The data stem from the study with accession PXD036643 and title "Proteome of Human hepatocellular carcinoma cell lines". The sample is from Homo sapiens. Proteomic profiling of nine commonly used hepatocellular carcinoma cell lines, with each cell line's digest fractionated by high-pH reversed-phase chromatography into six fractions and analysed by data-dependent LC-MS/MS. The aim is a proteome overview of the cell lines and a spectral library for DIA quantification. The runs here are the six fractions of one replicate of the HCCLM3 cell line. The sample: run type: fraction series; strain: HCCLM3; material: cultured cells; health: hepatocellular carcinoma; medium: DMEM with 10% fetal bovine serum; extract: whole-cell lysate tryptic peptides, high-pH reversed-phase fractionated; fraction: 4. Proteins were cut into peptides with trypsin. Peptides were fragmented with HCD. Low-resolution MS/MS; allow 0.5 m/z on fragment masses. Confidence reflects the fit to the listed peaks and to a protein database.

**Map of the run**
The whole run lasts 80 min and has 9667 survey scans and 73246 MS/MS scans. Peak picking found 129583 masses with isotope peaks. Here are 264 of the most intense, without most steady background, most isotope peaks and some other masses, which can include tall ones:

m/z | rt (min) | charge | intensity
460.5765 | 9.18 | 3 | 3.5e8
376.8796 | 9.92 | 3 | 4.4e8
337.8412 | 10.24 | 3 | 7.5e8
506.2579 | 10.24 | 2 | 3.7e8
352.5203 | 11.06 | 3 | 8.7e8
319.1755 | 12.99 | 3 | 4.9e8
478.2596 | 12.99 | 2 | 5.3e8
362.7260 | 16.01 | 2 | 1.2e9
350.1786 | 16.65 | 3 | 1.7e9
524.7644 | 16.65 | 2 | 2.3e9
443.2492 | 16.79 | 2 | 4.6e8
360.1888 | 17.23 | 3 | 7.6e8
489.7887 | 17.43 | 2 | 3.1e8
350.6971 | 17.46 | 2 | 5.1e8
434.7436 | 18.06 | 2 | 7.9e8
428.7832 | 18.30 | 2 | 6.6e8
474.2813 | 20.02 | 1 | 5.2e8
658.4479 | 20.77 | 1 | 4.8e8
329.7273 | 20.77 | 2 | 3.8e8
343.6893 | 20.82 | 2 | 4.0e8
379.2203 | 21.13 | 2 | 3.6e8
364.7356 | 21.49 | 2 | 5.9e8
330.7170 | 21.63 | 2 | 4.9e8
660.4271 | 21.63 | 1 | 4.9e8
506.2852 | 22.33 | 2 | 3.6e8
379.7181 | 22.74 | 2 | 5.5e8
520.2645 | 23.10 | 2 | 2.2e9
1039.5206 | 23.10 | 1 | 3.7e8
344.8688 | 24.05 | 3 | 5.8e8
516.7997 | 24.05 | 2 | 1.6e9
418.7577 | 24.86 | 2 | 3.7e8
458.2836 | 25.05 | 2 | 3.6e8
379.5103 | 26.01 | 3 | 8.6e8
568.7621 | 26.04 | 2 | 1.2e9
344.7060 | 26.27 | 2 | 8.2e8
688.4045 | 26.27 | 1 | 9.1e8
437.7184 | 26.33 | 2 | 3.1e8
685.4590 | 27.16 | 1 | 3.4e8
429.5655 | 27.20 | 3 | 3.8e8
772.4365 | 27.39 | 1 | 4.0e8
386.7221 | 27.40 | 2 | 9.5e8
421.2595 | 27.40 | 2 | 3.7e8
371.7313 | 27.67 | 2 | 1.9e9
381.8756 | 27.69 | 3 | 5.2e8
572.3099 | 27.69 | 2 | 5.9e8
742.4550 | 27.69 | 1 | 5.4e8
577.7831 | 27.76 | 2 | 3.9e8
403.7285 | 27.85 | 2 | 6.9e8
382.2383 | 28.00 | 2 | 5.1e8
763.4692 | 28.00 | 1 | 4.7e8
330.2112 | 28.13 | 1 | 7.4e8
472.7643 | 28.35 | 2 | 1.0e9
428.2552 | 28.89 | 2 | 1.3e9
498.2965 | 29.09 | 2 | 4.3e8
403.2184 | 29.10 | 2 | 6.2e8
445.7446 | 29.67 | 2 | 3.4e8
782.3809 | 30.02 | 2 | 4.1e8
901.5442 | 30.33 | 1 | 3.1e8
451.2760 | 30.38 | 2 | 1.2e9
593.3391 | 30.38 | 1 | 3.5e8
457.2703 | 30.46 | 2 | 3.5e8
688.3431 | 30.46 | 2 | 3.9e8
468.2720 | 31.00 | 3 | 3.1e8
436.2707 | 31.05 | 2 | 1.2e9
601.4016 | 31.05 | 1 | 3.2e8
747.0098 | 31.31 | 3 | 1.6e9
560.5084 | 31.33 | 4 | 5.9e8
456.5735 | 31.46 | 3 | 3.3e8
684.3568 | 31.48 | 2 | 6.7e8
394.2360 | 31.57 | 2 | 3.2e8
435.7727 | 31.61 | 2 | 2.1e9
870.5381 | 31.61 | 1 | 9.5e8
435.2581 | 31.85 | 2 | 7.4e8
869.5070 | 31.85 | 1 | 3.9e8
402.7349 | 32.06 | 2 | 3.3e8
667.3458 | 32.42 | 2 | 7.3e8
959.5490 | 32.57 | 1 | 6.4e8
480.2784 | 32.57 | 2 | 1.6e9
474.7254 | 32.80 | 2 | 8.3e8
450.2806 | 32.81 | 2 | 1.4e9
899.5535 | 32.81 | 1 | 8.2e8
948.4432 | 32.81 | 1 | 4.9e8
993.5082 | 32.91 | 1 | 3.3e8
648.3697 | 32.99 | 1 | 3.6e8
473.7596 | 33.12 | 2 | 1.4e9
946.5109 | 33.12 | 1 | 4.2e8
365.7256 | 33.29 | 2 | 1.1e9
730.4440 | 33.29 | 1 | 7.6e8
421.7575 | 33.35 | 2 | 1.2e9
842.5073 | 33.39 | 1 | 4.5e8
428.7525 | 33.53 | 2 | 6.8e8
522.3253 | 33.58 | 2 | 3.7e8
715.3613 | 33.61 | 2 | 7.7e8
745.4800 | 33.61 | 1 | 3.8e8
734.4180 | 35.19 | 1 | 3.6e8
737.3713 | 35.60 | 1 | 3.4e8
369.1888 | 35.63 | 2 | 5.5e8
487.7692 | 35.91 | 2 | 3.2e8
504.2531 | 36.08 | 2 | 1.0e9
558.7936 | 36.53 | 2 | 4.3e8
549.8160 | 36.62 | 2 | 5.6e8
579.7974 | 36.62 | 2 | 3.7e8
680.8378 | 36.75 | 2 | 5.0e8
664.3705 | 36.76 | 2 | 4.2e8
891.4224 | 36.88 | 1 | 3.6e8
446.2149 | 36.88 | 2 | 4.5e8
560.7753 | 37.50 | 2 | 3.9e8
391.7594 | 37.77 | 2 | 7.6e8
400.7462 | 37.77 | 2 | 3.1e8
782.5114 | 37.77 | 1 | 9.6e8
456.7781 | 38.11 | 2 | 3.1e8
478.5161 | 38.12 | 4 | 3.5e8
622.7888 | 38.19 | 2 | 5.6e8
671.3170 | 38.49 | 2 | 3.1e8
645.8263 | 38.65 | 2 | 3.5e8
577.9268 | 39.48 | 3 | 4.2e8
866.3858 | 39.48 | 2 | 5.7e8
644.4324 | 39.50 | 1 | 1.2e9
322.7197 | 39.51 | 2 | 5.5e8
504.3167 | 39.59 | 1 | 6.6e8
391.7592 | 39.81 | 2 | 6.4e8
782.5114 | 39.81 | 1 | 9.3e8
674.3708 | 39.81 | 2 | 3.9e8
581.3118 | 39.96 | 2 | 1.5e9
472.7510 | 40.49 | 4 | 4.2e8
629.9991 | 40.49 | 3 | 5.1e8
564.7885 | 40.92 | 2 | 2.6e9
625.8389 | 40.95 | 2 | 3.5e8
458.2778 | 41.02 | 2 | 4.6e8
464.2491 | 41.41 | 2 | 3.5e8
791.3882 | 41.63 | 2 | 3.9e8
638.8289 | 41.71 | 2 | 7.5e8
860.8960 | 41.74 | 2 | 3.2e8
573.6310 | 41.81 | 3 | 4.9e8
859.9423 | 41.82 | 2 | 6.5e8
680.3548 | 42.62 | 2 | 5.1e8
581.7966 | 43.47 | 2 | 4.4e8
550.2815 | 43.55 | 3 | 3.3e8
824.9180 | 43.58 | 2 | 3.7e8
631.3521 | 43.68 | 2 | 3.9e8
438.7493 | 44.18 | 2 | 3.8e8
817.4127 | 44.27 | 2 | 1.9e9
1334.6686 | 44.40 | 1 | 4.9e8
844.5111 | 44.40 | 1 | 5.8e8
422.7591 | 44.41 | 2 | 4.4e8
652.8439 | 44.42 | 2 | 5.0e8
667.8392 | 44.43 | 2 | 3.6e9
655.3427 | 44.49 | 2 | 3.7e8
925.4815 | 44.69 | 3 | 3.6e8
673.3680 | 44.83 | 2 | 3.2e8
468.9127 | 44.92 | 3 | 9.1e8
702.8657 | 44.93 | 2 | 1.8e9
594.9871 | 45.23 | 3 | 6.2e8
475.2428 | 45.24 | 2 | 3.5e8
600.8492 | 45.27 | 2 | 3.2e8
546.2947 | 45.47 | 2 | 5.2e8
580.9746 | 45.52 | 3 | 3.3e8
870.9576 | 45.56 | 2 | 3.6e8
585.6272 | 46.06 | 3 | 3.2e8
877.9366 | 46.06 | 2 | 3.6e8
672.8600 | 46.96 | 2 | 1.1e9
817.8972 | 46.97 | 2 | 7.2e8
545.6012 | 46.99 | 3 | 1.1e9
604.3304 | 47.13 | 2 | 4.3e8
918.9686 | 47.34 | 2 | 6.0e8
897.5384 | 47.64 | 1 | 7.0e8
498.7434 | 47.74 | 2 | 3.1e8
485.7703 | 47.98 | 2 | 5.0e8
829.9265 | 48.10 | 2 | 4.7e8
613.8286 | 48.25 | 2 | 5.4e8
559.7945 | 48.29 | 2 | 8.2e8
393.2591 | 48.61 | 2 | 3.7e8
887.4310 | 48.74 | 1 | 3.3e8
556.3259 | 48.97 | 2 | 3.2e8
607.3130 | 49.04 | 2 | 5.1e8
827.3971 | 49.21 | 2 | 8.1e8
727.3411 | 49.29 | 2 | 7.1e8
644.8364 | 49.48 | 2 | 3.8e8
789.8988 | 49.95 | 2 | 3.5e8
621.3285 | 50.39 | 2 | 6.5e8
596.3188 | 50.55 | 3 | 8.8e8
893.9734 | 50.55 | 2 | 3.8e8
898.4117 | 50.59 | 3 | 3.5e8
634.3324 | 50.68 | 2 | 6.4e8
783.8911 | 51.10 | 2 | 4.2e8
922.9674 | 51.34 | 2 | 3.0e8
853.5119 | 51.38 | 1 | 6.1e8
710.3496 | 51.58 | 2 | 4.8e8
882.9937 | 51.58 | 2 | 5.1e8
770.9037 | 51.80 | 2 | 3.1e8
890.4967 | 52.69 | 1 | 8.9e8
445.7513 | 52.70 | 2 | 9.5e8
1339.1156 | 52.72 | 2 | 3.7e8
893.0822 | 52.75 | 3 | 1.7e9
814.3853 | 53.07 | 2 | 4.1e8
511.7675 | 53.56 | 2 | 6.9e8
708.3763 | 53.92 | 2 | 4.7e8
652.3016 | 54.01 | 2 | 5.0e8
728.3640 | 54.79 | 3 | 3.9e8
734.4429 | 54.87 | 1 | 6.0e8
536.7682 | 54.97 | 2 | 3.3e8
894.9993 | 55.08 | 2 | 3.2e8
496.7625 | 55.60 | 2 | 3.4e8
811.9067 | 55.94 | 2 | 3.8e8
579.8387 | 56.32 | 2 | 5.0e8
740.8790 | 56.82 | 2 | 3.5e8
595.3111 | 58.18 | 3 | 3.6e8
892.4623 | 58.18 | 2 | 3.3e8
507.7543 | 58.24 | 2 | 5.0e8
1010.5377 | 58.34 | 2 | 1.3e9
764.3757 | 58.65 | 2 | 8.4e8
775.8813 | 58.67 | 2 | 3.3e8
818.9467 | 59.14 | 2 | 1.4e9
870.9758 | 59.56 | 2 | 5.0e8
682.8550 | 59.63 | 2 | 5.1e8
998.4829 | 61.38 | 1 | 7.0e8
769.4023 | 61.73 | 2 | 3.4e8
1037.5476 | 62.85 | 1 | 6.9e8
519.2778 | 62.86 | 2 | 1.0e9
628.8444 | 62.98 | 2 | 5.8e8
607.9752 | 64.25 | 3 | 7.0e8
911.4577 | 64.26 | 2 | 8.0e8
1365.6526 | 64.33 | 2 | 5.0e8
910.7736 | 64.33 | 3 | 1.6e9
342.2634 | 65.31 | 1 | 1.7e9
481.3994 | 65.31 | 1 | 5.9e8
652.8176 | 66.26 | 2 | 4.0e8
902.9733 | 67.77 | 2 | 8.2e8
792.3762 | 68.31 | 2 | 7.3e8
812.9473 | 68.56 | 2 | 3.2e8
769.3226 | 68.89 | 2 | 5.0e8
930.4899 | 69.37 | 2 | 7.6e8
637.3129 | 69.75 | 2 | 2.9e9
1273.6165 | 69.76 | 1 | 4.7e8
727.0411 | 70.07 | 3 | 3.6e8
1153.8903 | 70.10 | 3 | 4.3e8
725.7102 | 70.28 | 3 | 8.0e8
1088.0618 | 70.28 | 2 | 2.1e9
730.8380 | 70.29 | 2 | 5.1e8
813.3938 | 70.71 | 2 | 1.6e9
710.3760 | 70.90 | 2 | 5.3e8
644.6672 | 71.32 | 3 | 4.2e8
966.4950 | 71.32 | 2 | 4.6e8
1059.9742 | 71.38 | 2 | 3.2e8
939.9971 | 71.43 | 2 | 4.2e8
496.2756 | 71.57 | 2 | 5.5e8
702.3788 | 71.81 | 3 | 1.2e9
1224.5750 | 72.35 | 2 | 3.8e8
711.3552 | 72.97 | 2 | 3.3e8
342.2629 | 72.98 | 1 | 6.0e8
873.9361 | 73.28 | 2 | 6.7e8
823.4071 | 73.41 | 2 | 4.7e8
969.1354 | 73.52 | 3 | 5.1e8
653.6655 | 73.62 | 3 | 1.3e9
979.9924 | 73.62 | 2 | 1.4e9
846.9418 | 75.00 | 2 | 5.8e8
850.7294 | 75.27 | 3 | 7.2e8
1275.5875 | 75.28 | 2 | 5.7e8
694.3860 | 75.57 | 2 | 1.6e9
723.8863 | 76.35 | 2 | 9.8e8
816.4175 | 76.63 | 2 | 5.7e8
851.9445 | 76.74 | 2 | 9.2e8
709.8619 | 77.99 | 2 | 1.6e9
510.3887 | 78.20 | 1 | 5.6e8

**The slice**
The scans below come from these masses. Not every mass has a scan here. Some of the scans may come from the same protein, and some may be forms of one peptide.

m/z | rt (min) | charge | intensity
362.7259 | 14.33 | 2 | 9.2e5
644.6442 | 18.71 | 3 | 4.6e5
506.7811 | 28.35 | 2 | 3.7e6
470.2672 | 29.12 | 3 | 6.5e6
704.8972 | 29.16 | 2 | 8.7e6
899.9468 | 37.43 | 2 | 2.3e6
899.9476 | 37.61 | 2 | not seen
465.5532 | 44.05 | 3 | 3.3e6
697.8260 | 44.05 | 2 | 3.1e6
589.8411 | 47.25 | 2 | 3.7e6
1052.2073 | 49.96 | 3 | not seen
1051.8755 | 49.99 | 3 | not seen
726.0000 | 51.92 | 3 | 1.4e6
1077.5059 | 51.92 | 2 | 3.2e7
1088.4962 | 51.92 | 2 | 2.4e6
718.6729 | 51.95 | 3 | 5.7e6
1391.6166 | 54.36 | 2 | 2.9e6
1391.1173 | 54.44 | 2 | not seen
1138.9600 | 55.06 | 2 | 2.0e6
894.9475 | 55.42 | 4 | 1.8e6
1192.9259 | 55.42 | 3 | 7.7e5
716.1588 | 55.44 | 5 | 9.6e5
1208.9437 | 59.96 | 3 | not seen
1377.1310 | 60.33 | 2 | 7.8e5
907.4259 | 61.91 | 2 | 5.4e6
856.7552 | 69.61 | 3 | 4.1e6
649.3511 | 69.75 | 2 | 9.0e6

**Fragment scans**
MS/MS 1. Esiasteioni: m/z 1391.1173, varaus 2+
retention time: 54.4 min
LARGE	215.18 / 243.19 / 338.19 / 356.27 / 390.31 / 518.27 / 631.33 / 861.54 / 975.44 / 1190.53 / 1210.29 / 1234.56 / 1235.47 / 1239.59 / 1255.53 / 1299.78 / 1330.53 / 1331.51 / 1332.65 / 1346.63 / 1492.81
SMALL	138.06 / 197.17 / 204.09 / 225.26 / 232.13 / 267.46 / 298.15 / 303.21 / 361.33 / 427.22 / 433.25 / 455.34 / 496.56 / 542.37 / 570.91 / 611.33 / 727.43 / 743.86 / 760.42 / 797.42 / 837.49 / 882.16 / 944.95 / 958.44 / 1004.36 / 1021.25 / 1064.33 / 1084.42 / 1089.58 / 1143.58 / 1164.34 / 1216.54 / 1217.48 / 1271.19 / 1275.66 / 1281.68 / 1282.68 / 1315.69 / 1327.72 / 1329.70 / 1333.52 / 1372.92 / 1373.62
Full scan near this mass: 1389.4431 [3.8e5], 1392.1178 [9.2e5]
First choice: EIIVSSFSC(+57.02)EHC(+57.02)GWNNTEIQSAGR (confidence 0.99)
Protein: Zinc finger protein ZPR1 (ZPR1, O75312)
Fragment assignments: a2+ (215.18); b2-H2O+ (225.26); y2+ (232.13); b2+ (243.19); y3+ (303.21); b3-H2O+ (338.19); b3+ (356.27); y4+ (390.31); b4+ (455.34); y5+ (518.27); b5+ (542.37); b6-H2O+ (611.33); y6+ (631.33); y7+ (760.42); y8+ (861.54); y9-NH3+ (958.44); y9+ (975.44); y10+ (1089.58); y11+ (1275.66); y12-NH3+ (1315.69); y12+ (1332.65); y12+ iso1 (1333.52); y13+ (1492.81)

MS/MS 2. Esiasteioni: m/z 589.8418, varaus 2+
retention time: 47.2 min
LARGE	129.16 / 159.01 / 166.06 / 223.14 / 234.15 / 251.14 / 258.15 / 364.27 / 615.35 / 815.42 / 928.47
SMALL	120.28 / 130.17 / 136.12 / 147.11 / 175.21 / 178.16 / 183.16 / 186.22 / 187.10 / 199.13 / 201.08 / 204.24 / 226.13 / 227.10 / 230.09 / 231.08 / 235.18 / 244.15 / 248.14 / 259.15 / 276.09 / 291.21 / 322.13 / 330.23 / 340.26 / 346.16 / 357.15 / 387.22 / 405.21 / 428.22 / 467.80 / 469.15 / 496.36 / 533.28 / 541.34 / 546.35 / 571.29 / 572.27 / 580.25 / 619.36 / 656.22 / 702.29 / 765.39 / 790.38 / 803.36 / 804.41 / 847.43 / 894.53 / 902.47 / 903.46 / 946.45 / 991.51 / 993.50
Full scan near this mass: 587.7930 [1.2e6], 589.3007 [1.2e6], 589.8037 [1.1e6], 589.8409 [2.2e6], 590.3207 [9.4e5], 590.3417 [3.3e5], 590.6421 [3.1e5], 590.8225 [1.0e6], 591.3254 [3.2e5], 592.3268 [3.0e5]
First choice: LHLLSPLEEK (confidence 0.99)
Protein: Unconventional myosin-XVB (MYO15B, Q96JP2)
Fragment assignments: y1+ (147.11); a2+ (223.14); b2+ (251.14); y2-H2O+ (258.15); y2+ (276.09); b3-H2O+ (346.16); b3+ (364.27); y3-H2O+ (387.22); y3+ (405.21); y9++ (533.28); b5-H2O+ (546.35); y5+ (615.35); y6+ (702.29); y7+ (815.42); y8+ (928.47)

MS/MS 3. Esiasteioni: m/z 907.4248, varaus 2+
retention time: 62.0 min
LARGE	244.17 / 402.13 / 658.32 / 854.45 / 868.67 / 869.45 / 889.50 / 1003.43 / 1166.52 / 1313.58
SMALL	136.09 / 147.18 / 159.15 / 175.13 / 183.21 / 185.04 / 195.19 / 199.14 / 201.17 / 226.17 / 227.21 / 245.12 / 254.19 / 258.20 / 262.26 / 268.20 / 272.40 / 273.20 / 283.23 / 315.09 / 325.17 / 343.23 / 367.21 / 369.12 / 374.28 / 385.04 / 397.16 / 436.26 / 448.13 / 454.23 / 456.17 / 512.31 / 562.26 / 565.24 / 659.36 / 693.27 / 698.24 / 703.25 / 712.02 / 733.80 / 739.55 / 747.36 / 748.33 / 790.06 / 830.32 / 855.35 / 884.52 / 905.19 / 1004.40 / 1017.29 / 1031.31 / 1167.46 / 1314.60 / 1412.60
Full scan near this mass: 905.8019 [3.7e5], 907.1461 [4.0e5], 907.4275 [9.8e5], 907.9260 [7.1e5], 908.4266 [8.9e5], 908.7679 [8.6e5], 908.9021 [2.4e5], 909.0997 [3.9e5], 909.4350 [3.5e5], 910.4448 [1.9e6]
First choice: SANEVFYNPVQEFNR (confidence 0.99)
Protein: tRNA (guanine(26)-N(2))-dimethyltransferase (TRMT1, Q9NXH9)
Fragment assignments: Imm-Y (136.09); b2+ (159.15); y1+ (175.13); b3+ (273.20); a4+ (374.28); b4-NH3+ (385.04); b4+ (402.13); y3+ (436.26); y4+ (565.24); y5+ (693.27); y7+ (889.50); y8+ (1003.43); y9+ (1166.52); y9+ iso1 (1167.46); y10+ (1313.58); y10+ iso1 (1314.60); y11+ (1412.60)

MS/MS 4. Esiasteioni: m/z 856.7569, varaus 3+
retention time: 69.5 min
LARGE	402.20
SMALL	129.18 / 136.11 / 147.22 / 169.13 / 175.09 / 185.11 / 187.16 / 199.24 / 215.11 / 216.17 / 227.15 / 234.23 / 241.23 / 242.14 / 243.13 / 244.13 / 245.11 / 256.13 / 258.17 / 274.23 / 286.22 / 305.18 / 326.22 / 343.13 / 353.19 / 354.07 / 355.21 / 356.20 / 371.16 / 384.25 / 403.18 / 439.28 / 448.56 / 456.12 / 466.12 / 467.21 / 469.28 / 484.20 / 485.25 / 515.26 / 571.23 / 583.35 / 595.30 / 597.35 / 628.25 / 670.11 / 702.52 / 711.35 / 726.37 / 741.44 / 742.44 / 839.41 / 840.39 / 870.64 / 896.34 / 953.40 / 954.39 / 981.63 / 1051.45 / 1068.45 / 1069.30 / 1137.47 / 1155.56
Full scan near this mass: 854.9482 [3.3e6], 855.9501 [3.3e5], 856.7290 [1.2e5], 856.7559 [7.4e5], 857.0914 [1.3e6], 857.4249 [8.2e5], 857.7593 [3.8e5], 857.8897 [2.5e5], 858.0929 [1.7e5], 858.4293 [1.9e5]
First choice: N(+0.98)GPGFHNDIDSNSTIQEILIPASK (confidence 0.65); alternatively NGPGFHN(+0.98)DIDSNSTIQEILIPASK (confidence 0.30)
Protein: Far upstream element-binding protein 3 (FUBP3, Q96I24)
Fragment assignments for the first candidate: y1-H2O+ (129.18); y1+ (147.22); y2+ (234.23); a3+ (242.14); y5++ (258.17); y3+ (305.18); y7++ (371.16); y4-H2O+ (384.25); y4+ (402.20); y4+ iso1 (403.18); b5-H2O+ (456.12); y5+ (515.26); y6+ (628.25); y7+ (741.44); b8+ (840.39); y8+ (870.64); b9+ (953.40); b9+ iso1 (954.39); y9-NH3+ (981.63); b10-NH3+ (1051.45); b10+ (1068.45); b10+ iso1 (1069.30); b11-H2O+ (1137.47); b11+ (1155.56)

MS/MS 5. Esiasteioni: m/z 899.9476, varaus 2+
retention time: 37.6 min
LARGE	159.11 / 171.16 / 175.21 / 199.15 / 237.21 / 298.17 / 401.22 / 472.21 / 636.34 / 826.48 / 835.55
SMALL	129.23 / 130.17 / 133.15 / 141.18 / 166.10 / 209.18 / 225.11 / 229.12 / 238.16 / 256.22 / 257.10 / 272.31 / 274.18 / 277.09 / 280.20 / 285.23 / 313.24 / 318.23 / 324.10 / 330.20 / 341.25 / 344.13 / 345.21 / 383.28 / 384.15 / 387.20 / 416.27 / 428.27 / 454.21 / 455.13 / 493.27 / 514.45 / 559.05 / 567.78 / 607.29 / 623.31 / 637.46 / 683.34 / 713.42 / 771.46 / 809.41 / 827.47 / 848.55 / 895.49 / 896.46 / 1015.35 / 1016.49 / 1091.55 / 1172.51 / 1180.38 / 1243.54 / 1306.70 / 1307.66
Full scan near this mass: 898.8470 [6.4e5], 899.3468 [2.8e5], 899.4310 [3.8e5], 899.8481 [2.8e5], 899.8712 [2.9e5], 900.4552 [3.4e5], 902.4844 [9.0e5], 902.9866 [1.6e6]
First choice: LWQQAC(+57.02)ADPSKIPER (confidence 0.99)
Protein: BAR/IMD domain-containing adapter protein 2 (BAIAP2, Q9UQB8)
Fragment assignments: Imm-W (159.11); y1+ (175.21); a2+ (272.31); y3-H2O+ (383.28); y3+ (401.22); b3+ (428.27); y4+ (514.45); y7-NH3+ (809.41); y7+ (826.48); y7+ iso1 (827.47); y10+ (1172.51); y11+ (1243.54)

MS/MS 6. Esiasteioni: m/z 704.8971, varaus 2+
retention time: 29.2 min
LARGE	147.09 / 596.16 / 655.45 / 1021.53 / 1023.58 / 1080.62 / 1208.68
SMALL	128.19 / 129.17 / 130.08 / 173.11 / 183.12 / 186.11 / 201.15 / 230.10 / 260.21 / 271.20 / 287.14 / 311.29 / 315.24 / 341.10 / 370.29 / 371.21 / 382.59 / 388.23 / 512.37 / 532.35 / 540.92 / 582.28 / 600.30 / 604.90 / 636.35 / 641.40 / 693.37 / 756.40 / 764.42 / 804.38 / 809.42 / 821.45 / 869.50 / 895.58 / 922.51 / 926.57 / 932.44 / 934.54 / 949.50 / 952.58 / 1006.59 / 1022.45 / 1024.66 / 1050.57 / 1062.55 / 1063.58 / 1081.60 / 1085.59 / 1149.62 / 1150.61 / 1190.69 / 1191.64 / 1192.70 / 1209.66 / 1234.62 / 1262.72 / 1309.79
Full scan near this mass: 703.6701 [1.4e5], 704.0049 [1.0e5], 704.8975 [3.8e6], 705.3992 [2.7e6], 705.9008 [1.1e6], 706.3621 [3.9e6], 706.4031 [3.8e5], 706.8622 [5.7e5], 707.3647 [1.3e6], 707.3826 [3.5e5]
First choice: VTQGPGLRPDQLK (confidence 0.99)
Protein: Unconventional myosin-XVB (MYO15B, Q96JP2)
Fragment assignments: y1-H2O+ (129.17); y1+ (147.09); a2+ (173.11); b2-H2O+ (183.12); b2+ (201.15); y2+ (260.21); b3-H2O+ (311.29); y3-NH3+ (371.21); y3+ (388.23); y9++ or a6+ (512.37); y10++ (540.92); y5-H2O+ (582.28); y5+ (600.30); y11++ (604.90); b7-NH3+ (636.35); y12++ (655.45); y6+ (756.40); b8+ (809.42); y7+ (869.50); y8+ (926.57); y9-NH3+ (1006.59); b10+ (1021.53); b10+ iso1 (1022.45); y9+ (1023.58); y9+ iso1 (1024.66); y10-H2O+ (1062.55); y10-NH3+ (1063.58); y10+ (1080.62); y10+ iso1 (1081.60); b11+ (1149.62); b11+ iso1 (1150.61); y11-H2O+ (1190.69); y11-NH3+ (1191.64); y11-NH3+ iso1 (1192.70); y11+ (1208.68); y11+ iso1 (1209.66); b12+ (1262.72); y12+ (1309.79)

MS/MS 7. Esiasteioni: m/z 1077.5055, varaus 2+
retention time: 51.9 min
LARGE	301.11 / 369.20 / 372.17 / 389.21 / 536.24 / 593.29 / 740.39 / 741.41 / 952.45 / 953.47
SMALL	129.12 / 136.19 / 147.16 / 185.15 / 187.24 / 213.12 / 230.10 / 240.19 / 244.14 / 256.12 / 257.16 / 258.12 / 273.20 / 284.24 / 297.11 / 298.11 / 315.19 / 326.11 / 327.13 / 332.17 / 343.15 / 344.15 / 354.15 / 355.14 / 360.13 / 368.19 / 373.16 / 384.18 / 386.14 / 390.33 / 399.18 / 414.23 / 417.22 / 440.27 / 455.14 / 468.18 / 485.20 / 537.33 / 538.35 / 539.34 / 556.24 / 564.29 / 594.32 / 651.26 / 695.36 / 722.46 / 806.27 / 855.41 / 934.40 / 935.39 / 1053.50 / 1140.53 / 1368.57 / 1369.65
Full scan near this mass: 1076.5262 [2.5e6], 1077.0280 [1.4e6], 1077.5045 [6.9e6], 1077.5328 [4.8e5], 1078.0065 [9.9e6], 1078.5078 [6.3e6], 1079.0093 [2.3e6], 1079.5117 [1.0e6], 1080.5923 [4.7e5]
First choice: IGGDAATTVNNSTPDFGFGGQK (confidence 0.99)
Protein: Far upstream element-binding protein 2 (KHSRP, Q92945)
Fragment assignments: y1-H2O+ (129.12); y1+ (147.16); y2-NH3+ (258.12); a4+ or y3-NH3+ (315.19); y3+ (332.17); b4+ (343.15); y4-NH3+ (372.17); y4-NH3+ iso1 (373.16); a5+ (386.14); y4+ (389.21); y4+ iso1 (390.33); b5+ (414.23); b6+ (485.20); y5+ (536.24); y5+ iso1 (537.33); y6+ (593.29); y6+ iso1 (594.32); y7+ (740.39); y7+ iso1 (741.41); y8+ (855.41); y9-H2O+ (934.40); y9+ (952.45); y9+ iso1 (953.47); y10+ (1053.50); y11+ (1140.53); y13+ (1368.57); y13+ iso1 (1369.65)

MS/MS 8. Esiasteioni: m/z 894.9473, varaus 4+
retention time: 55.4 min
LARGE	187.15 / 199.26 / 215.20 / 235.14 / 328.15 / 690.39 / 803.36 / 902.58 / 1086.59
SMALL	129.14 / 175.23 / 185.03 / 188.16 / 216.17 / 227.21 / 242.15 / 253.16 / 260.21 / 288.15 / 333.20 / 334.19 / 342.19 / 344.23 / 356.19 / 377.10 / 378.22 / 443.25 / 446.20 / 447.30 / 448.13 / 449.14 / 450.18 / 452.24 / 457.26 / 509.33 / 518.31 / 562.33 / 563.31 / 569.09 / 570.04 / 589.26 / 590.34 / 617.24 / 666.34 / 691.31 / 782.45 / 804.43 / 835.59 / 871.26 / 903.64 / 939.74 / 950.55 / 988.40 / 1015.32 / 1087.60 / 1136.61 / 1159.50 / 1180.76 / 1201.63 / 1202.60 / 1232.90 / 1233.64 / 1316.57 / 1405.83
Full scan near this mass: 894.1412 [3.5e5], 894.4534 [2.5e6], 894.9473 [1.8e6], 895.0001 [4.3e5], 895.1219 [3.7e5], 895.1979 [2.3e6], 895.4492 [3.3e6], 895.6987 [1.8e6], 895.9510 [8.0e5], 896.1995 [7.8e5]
First choice: TLIIDDPSGNSFVENPHAPQKDDALVITHYNR (confidence 0.99)
Protein: Zinc finger protein ZPR1 (ZPR1, O75312)
Fragment assignments: y1+ (175.23); a2+ (187.15); b2+ (215.20); b3+ (328.15); y3+ (452.24); y4+ (589.26); y5+ (690.39); y5+ iso1 (691.31); y6+ (803.36); y6+ iso1 (804.43); y14++ (835.59); y7+ (902.58); y7+ iso1 (903.64); y16++ (939.74); y17++ (988.40); y9+ (1086.59); y9+ iso1 (1087.60); y31+++ or y20++ (1159.50); y10+ (1201.63); y10+ iso1 (1202.60); y21++ (1232.90); y11+ (1316.57)

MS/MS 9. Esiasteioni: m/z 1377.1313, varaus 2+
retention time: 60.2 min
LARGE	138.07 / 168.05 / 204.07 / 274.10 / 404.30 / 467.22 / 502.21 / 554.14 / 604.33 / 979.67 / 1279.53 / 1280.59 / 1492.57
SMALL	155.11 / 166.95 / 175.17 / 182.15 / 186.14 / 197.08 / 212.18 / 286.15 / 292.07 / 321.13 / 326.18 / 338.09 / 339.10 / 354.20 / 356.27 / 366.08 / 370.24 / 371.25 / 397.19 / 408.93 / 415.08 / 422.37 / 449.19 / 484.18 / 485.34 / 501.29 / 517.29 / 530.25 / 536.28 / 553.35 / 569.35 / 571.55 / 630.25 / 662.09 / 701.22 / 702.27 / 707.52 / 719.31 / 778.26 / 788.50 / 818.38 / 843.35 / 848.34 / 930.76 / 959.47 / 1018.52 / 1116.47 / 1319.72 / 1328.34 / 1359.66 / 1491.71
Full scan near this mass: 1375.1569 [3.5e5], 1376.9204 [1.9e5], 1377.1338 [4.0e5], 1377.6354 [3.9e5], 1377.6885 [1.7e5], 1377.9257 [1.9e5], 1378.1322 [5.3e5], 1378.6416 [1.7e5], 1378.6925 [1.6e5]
First choice: QVATGGGPGAPPGSQPDYSAAWAEYYR (confidence 0.90)
Protein: Far upstream element-binding protein 2 (KHSRP, Q92945)
Fragment assignments: y1+ (175.17); y2-NH3+ (321.13); y2+ (338.09); y3-NH3+ (484.18); y3+ (501.29); b7-H2O+ (553.35); b7-NH3+ (554.14); y4+ (630.25); y5+ (701.22); b9-H2O+ (707.52); b10-H2O+ (778.26); y17++ (979.67); y9+ (1116.47); y10+ (1279.53); y10+ iso1 (1280.59); b16+ (1359.66); y12+ (1491.71)

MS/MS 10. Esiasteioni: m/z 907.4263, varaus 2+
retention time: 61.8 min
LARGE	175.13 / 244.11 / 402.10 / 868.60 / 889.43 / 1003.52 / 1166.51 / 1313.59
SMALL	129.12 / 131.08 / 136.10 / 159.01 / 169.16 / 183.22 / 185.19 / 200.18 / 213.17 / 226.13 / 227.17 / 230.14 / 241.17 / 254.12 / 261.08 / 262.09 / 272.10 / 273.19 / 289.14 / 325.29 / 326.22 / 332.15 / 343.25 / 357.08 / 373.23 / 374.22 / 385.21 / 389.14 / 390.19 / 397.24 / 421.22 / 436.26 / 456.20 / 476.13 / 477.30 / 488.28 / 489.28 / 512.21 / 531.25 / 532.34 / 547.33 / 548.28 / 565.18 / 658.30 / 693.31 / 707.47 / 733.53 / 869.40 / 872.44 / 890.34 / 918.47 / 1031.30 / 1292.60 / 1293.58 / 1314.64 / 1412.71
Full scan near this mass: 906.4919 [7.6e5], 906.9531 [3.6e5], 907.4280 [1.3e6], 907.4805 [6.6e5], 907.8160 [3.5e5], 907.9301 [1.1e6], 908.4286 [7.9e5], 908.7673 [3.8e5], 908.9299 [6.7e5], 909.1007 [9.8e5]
Same precursor as scan 3 and at about the same time. Shared peaks include that scan's y3+, y4+, y5+, y7+, y8+, y9+, y10+ and y11+.
First choice: SANEVFYNPVQEFNR (confidence 0.99)
Protein: tRNA (guanine(26)-N(2))-dimethyltransferase (TRMT1, Q9NXH9)
Fragment assignments: a2+ (131.08); Imm-Y (136.10); b2+ (159.01); y1+ (175.13); y2-NH3+ (272.10); b3+ (273.19); y2+ (289.14); b4-NH3+ (385.21); b4+ (402.10); y3+ (436.26); y4+ (565.18); y5+ (693.31); y7-NH3+ (872.44); y7+ (889.43); y7+ iso1 (890.34); y8+ (1003.52); y9+ (1166.51); y10+ (1313.59); y10+ iso1 (1314.64); y11+ (1412.71)

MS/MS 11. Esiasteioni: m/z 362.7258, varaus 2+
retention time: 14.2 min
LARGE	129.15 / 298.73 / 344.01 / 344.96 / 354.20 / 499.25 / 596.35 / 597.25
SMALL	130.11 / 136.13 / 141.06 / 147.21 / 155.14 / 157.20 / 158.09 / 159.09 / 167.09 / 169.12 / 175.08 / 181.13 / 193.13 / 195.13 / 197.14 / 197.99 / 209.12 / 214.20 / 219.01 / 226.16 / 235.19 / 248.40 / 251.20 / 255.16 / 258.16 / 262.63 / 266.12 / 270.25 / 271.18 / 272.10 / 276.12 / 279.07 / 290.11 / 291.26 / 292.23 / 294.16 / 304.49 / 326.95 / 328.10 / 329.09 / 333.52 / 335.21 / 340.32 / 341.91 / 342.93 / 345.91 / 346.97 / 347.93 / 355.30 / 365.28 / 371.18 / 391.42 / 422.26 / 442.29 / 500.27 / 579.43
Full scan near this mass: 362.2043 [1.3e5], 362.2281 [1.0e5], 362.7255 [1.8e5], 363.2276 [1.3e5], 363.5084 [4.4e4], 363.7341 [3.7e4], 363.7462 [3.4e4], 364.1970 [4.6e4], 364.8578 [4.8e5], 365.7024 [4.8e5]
First choice: KPGAPVR (confidence 0.98)
Protein: Filamin-C (FLNC, Q14315)
Fragment assignments: y1+ (175.08); b2-NH3+ (209.12); b2+ (226.16); a3+ (255.16); b3-NH3+ (266.12); y6++ (298.73); y3+ (371.18); y4+ (442.29); y5+ (499.25); y5+ iso1 (500.27); y6+ (596.35); y6+ iso1 (597.25)

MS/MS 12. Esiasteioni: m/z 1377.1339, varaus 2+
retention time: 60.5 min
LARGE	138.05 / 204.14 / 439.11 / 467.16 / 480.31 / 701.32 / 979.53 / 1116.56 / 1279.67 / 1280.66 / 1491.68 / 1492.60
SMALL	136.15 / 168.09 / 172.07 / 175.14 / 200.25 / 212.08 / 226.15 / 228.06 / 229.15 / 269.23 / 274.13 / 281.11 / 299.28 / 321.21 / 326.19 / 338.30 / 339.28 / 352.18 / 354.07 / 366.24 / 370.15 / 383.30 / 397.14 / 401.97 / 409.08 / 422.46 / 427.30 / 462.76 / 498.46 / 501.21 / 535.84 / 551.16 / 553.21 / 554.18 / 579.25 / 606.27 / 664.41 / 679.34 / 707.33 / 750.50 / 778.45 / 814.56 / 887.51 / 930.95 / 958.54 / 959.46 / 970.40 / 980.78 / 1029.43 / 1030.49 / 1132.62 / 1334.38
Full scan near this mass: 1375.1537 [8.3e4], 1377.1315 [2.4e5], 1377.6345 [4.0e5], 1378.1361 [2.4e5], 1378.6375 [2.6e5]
The same precursor as scan 9 and at about the same time. Recurring here: scan 9's y1+, y2+, y3+, y5+, y9+, y10+, y12+ and y17++.
First choice: QVATGGGPGAPPGSQPDYSAAWAEYYR (confidence 0.99)
Protein: Far upstream element-binding protein 2 (KHSRP, Q92945)
Fragment assignments: Imm-Y (136.15); y1+ (175.14); a2+ (200.25); b2+ (228.06); b3-H2O+ (281.11); b3+ (299.28); y2-NH3+ (321.21); y2+ (338.30); b4-NH3+ (383.30); b5-H2O+ (439.11); y3+ (501.21); b7-H2O+ (553.21); b7-NH3+ (554.18); y5+ (701.32); b9-H2O+ (707.33); b10-H2O+ (778.45); y6+ (887.51); y16++ (930.95); y7+ (958.54); y17++ (979.53); y8+ (1029.43); y9+ (1116.56); y10+ (1279.67); y10+ iso1 (1280.66); y12+ (1491.68); y12+ iso1 (1492.60)

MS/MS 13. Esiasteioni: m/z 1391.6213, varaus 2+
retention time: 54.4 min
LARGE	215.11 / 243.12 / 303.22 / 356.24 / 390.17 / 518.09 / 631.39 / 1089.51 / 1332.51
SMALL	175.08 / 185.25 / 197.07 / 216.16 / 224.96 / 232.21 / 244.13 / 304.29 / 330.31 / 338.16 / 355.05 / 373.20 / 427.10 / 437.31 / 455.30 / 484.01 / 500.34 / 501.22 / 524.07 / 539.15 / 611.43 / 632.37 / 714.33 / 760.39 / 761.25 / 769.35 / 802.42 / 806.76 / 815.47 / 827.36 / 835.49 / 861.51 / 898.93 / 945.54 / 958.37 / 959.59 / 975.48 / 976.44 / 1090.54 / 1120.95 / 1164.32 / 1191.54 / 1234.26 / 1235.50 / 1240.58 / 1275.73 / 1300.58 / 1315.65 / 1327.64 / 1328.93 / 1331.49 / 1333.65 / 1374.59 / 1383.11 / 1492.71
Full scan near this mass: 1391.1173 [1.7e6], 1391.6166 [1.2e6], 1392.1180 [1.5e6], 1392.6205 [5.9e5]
First choice: EIIVSSFSC(+57.02)EHC(+57.02)GWNNTEIQSAGR via the M+1 peak (confidence 0.99)
Protein: Zinc finger protein ZPR1 (ZPR1, O75312)
Fragment assignments: y1+ (175.08); a2+ (215.11); y2+ (232.21); b2+ (243.12); y3+ (303.22); b3-H2O+ (338.16); b3+ (356.24); y4-NH3+ (373.20); y4+ (390.17); b4-H2O+ (437.31); b4+ (455.30); y5-H2O+ (500.34); y5-NH3+ (501.22); y5+ (518.09); b6-H2O+ (611.43); y6+ (631.39); y6+ iso1 (632.37); y7+ (760.39); y7+ iso1 (761.25); y14++ (815.47); a8+ (835.49); y8+ (861.51); y9-NH3+ (958.37); y9+ (975.48); y9+ iso1 (976.44); y10+ (1089.51); y10+ iso1 (1090.54); y19++ (1120.95); y11+ or b22++ (1275.73); y12-NH3+ (1315.65); y12+ (1332.51); y12+ iso1 (1333.65); y13+ (1492.71)

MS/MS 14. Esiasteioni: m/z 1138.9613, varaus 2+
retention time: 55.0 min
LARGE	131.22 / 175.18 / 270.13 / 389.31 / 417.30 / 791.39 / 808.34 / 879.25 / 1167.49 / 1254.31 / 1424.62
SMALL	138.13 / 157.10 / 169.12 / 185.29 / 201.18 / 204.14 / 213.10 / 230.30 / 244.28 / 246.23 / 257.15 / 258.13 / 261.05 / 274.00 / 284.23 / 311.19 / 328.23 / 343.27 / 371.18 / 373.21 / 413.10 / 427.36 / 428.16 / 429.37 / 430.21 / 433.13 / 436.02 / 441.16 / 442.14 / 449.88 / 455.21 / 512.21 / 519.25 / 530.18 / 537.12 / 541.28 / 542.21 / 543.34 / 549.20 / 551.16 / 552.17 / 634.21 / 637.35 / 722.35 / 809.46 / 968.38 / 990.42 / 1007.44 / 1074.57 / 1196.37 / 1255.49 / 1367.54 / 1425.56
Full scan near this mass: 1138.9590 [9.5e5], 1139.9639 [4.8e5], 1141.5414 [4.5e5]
First choice: LC(+57.02)PDGFYGLSC(+57.02)QAPC(+57.02)TC(+57.02)DR (confidence 0.99)
Protein: Platelet endothelial aggregation receptor 1 (PEAR1, Q5VY43)
Fragment assignments: y1-H2O+ (157.10); y1+ (175.18); a2+ (246.23); b2+ (274.00); a3+ (343.27); b3+ (371.18); y3-NH3+ (433.13); b5+ (543.34); y4+ (551.16); y6+ (808.34); y6+ iso1 (809.46); y7+ (879.25); y8-NH3+ (990.42); y8+ (1007.44); y9+ (1167.49); y10+ (1254.31); y10+ iso1 (1255.49); y11+ (1367.54); y12+ (1424.62); y12+ iso1 (1425.56)

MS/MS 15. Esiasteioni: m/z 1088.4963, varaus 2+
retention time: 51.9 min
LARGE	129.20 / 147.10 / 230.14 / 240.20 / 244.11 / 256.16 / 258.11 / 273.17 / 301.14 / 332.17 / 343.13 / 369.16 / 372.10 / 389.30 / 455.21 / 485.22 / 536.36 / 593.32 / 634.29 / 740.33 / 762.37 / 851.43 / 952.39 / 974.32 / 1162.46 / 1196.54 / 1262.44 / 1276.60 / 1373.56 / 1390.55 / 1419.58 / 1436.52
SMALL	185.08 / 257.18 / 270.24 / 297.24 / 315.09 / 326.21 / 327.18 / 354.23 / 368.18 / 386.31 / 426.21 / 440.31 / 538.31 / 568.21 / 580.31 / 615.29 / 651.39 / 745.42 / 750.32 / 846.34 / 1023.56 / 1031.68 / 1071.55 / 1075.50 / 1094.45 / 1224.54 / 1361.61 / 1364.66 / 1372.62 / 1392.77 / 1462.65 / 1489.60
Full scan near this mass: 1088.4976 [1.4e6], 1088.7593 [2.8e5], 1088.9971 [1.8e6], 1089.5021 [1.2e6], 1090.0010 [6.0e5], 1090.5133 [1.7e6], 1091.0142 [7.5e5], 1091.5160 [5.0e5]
Compared with scan 7, this peptide measures about 21.98 Da heavier. The peaks in common include scan 7's b4+, b6+, y1+, y3+, y4+, y5+, y6+ and y7+. Moved by the same mass: scan 7's y9+ to 974.32, y10+ to 1075.50, y11+ to 1162.46, y13+ to 1390.55.
First choice: IGGDAATTVNNSTPDFGFGGQK with a sodium ion in place of a proton (+21.982 Da) (unlocalised) (confidence 0.90)
Protein: Far upstream element-binding protein 2 (KHSRP, Q92945)
Fragment assignments: y1+ (147.10); y2-NH3+ (258.11); a4+ or y3-NH3+ (315.09); y3+ (332.17); b4+ (343.13); y4+ (389.30); b6+ (485.22); y5+ (536.36); b7-H2O+ (568.21); y6+ (593.32); y7+ (740.33); y14++ (745.42); y16++ (846.34); y9+ (974.32); y10+ (1075.50); y11+ (1162.46); y12+ (1276.60); y13-H2O+ (1372.62); y13-NH3+ (1373.56); y13+ (1390.55); b15-NH3+ (1419.58); b15+ (1436.52); y14+ (1489.60)

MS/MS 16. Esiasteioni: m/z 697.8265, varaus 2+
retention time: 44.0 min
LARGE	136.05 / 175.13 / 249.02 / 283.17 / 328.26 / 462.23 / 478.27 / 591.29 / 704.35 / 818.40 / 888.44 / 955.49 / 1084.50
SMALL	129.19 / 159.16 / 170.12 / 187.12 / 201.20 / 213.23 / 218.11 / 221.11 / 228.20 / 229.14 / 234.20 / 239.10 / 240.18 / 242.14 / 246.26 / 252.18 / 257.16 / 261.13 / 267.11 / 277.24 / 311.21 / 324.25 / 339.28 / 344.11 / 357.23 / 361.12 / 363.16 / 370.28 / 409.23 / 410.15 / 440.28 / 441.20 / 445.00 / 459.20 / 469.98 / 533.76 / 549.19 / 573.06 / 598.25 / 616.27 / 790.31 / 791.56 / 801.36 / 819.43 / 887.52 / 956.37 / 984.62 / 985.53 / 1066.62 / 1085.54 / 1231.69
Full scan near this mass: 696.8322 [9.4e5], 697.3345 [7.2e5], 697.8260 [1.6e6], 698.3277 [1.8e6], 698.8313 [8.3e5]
First choice: YFEHNLETWR (confidence 0.99)
Protein: Guanine nucleotide-binding protein-like 1 (GNL1, P36915)
Fragment assignments: Imm-W (159.16); y1+ (175.13); a2+ (283.17); b2+ (311.21); y2+ (361.12); b3+ (440.28); y3+ (462.23); y7++ (478.27); a4+ (549.19); y4+ (591.29); y9++ (616.27); y5+ (704.35); y6-NH3+ (801.36); y6+ (818.40); y6+ iso1 (819.43); y7+ (955.49); y7+ iso1 (956.37); y8+ (1084.50); y8+ iso1 (1085.54); y9+ (1231.69)

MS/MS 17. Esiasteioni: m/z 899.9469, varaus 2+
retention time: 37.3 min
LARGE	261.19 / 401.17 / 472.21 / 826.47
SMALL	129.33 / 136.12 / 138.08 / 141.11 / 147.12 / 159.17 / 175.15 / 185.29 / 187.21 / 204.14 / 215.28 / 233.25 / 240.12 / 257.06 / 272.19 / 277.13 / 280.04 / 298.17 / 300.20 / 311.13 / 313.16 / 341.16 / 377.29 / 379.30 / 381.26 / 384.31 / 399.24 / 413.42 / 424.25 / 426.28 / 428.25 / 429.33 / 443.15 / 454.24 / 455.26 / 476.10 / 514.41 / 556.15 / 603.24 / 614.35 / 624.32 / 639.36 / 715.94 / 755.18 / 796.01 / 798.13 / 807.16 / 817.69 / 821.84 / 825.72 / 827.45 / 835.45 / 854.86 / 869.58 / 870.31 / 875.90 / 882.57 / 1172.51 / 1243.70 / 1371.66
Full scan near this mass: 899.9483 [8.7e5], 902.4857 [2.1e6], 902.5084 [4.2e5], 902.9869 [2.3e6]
The same precursor as scan 5 and at about the same time. The peaks in common include scan 5's b3+, y1+, y3+, y4+, y7+, y10+ and y11+.
First choice: LWQQAC(+57.02)ADPSKIPER (confidence 0.99)
Protein: BAR/IMD domain-containing adapter protein 2 (BAIAP2, Q9UQB8)
Fragment assignments: Imm-W (159.17); y1+ (175.15); a2+ (272.19); b2+ (300.20); y3+ (401.17); b3+ (428.25); y4+ (514.41); y5-H2O+ (624.32); y7+ (826.47); y7+ iso1 (827.45); y10+ (1172.51); y11+ (1243.70); y12+ (1371.66)

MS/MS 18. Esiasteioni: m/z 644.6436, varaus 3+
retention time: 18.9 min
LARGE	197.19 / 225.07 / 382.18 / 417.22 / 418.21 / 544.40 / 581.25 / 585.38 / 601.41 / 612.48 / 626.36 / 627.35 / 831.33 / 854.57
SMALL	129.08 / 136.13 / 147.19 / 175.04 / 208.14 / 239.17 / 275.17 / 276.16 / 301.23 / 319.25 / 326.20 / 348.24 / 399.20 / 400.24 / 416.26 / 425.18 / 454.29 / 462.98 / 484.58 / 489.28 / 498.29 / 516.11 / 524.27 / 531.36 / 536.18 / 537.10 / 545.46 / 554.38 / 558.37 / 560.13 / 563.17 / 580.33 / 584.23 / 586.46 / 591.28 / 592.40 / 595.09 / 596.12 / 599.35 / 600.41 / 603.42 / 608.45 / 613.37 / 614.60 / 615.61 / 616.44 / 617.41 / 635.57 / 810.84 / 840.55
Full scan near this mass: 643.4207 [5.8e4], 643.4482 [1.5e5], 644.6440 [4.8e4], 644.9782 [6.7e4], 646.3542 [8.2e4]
First choice: SHSSSNRPFTPPTSTGGSK (confidence 0.99)
Protein: Mediator of RNA polymerase II transcription subunit 1 (MED1, Q15648)
Fragment assignments: y1-H2O+ (129.08); y1+ (147.19); b2+ (225.07); y4+ (348.24); b4+ (399.20); y9++ (416.26); y6+ (536.18); y16++ (810.84); y9+ (831.33); y17++ (854.57)

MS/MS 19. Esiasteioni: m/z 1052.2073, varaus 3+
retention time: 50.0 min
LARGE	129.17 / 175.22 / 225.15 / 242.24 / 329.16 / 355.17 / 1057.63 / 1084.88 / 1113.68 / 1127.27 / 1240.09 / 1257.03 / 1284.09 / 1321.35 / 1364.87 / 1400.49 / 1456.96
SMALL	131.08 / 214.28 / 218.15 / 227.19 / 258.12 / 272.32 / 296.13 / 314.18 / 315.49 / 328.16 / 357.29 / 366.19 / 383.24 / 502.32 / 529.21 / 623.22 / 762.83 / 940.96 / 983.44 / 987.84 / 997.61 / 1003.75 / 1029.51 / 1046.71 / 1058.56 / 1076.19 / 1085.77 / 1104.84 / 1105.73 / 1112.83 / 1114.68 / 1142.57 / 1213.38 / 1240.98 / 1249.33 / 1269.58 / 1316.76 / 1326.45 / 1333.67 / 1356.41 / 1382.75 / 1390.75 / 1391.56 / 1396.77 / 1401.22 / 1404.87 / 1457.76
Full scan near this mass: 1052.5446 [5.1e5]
First choice: IQIASESSGIPERPC(+57.02)VLTGTPESIEQAKR via the M+1 peak (confidence 0.90)
Protein: Far upstream element-binding protein 3 (FUBP3, Q96I24)
Fragment assignments: y1+ (175.22); a2+ (214.28); b2-NH3+ (225.15); b2+ (242.24); b3+ (355.17); y3-NH3+ (357.29); y4+ (502.32); y9+ (1057.63); y9+ iso1 (1058.56); y19++ (1084.88); y22++ (1213.38); y23++ (1257.03); y12+ (1316.76); y24++ (1321.35); y25++ (1364.87); b26++ (1390.75); y26++ (1400.49); y27++ (1456.96)

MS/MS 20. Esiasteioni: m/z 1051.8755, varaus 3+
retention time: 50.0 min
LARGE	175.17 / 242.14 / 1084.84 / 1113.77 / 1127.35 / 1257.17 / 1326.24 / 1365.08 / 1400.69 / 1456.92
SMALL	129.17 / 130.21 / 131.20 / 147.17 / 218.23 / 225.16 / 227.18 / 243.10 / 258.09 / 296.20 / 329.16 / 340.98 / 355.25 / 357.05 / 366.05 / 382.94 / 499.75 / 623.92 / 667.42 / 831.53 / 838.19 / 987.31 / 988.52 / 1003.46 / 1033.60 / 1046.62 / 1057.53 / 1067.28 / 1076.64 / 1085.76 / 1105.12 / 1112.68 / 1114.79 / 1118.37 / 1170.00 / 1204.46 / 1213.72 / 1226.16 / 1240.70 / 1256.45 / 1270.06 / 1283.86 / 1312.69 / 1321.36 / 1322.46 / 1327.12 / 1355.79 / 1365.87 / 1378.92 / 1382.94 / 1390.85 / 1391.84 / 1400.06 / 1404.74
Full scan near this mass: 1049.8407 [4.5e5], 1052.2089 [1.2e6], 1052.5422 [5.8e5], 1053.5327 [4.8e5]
First choice: IQIASESSGIPERPC(+57.02)VLTGTPESIEQAKR (confidence 0.90)
Protein: Far upstream element-binding protein 3 (FUBP3, Q96I24)
Fragment assignments: y1+ (175.17); b2-NH3+ (225.16); b2+ (242.14); b3+ (355.25); y7+ (831.53); y9+ (1057.53); y19++ (1084.84); y21++ (1170.00); y24++ (1321.36); y25-H2O++ (1355.79); y25++ (1365.08); b26++ (1390.85); y26++ (1400.69); y27++ (1456.92)

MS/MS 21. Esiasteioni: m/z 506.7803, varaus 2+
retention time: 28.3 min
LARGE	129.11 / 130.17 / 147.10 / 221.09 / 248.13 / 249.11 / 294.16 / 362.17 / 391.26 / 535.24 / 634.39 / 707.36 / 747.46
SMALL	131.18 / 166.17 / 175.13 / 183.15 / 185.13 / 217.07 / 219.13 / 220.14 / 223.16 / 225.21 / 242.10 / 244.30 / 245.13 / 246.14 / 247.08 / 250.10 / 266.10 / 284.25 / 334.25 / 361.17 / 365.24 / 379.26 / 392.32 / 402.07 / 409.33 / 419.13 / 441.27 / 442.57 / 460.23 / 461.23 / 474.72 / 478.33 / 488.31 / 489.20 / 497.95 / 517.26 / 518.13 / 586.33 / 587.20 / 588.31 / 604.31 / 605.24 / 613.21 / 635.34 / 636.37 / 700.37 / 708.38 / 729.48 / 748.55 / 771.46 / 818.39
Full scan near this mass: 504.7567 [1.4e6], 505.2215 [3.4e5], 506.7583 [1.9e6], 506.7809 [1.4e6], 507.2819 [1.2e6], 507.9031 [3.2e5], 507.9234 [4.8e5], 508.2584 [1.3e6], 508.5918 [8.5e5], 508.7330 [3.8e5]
First choice: QHIVGSPFK (confidence 0.99)
Protein: Filamin-C (FLNC, Q14315)
Fragment assignments: y1-H2O+ (129.11); y1+ (147.10); b2-H2O+ (248.13); b2-NH3+ (249.11); b2+ (266.10); y2+ (294.16); b3-H2O+ (361.17); b3-NH3+ (362.17); b3+ (379.26); y3+ (391.26); y3+ iso1 (392.32); b4-H2O+ or y4-H2O+ (460.23); y4+ or b4+ (478.33); precursor-H2O++ (497.95); b5-H2O+ or y5-H2O+ (517.26); y5+ (535.24); b6-H2O+ (604.31); y6+ (634.39); y6+ iso1 (635.34); y7-H2O+ (729.48); y7+ (747.46); y7+ iso1 (748.55)

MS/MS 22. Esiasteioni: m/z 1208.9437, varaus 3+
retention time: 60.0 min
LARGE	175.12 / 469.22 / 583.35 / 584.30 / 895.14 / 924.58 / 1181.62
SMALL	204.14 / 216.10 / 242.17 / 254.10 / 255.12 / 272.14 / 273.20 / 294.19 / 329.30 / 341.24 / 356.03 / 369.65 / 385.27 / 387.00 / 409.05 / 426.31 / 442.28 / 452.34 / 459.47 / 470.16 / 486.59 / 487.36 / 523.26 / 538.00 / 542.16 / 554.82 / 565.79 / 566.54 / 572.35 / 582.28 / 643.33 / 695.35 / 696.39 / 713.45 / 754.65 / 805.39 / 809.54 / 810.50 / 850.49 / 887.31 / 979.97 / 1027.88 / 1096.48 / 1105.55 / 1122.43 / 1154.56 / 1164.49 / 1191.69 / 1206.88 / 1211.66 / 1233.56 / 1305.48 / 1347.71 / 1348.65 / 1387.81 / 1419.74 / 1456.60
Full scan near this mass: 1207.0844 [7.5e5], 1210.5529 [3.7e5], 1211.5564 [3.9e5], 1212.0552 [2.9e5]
First choice: SQGTLIIHSEDPLTVKDPIC(+57.02)AHGN(+0.98)DDLLPPVDR via the M+1 peak (confidence 0.75); alternatively SQGTLIIHSEDPLTVKDPIC(+57.02)AHGNDDLLPPVDR via the M+2 peak (confidence 0.15)
Protein: Cordon-bleu protein-like 1 (COBLL1, Q53SF7)
Fragment assignments for the first candidate: y1+ (175.12); b2+ (216.10); y2-H2O+ (272.14); b9++ or b5-H2O+ (469.22); b5+ (487.36); a6+ (572.35); b6-H2O+ or b11-H2O++ (582.28); y5+ (583.35); y5+ iso1 (584.30); b7-H2O+ (695.35); b7+ (713.45); b22+++ (805.39); y7+ (809.54); b8+ (850.49); y16++ or b25-H2O+++ (895.14); y8+ (924.58); y10+ (1154.56); b11+ (1181.62); y11+ (1211.66); y12+ (1348.65); y25++ (1387.81); y13+ (1419.74)

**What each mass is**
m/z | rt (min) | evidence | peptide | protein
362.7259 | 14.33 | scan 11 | KPGAPVR | FLNC
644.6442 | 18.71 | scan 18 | SHSSSNRPFTPPTSTGGSK | MED1
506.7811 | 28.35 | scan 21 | QHIVGSPFK | FLNC
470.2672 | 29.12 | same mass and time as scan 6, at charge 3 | VTQGPGLRPDQLK | MYO15B
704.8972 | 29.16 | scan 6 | VTQGPGLRPDQLK | MYO15B
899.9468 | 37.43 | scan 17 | LWQQAC(+57.02)ADPSKIPER | BAIAP2
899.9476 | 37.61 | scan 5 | LWQQAC(+57.02)ADPSKIPER | BAIAP2
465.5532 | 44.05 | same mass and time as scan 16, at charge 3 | YFEHNLETWR | GNL1
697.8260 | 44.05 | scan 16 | YFEHNLETWR | GNL1
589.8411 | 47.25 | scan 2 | LHLLSPLEEK | MYO15B
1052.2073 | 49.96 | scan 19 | IQIASESSGIPERPC(+57.02)VLTGTPESIEQAKR via the M+1 peak | FUBP3
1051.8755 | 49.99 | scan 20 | IQIASESSGIPERPC(+57.02)VLTGTPESIEQAKR | FUBP3
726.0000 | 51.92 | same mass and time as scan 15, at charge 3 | IGGDAATTVNNSTPDFGFGGQK + a sodium ion in place of a proton (+21.982 Da) (site open) | KHSRP
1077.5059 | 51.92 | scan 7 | IGGDAATTVNNSTPDFGFGGQK | KHSRP
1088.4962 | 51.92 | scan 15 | IGGDAATTVNNSTPDFGFGGQK plus a sodium ion in place of a proton (+21.982 Da), site not determined | KHSRP
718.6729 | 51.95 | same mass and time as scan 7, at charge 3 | IGGDAATTVNNSTPDFGFGGQK | KHSRP
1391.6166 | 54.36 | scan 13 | EIIVSSFSC(+57.02)EHC(+57.02)GWNNTEIQSAGR via the M+1 peak | ZPR1
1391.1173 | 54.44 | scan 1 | EIIVSSFSC(+57.02)EHC(+57.02)GWNNTEIQSAGR | ZPR1
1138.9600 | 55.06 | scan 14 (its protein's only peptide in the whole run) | LC(+57.02)PDGFYGLSC(+57.02)QAPC(+57.02)TC(+57.02)DR | PEAR1 (rests on one peptide)
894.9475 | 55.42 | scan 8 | TLIIDDPSGNSFVENPHAPQKDDALVITHYNR | ZPR1
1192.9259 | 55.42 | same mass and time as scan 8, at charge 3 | TLIIDDPSGNSFVENPHAPQKDDALVITHYNR | ZPR1
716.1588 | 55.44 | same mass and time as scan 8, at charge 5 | TLIIDDPSGNSFVENPHAPQKDDALVITHYNR | ZPR1
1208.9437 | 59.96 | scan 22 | SQGTLIIHSEDPLTVKDPIC(+57.02)AHGN(+0.98)DDLLPPVDR via the M+1 peak (uncertain) | COBLL1
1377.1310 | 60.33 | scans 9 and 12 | QVATGGGPGAPPGSQPDYSAAWAEYYR | KHSRP
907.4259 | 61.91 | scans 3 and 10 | SANEVFYNPVQEFNR | TRMT1
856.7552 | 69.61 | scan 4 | N(+0.98)GPGFHNDIDSNSTIQEILIPASK (site uncertain) | FUBP3
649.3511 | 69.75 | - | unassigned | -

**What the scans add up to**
- Scans 1, 8 and 13: 2 peptides of Zinc finger protein ZPR1 (ZPR1, O75312). These scans cover residues 72-95 and 193-224 of its 459 residues.
- Scans 2 and 6: 2 peptides of Unconventional myosin-XVB (MYO15B, Q96JP2). These scans cover residues 2416-2428 and 3038-3047 of its 3096 residues.
- Scans 4, 19 and 20: 2 peptides of Far upstream element-binding protein 3 (FUBP3, Q96I24). These scans cover residues 111-139 and 150-173 of its 572 residues.
- Scans 7, 9, 12 and 15: 2 peptides of Far upstream element-binding protein 2 (KHSRP, Q92945). These scans cover residues 88-109 and 657-683 of its 711 residues.
- Scans 11 and 21: 2 peptides of Filamin-C (FLNC, Q14315). These scans cover residues 263-269 and 2581-2589 of its 2725 residues.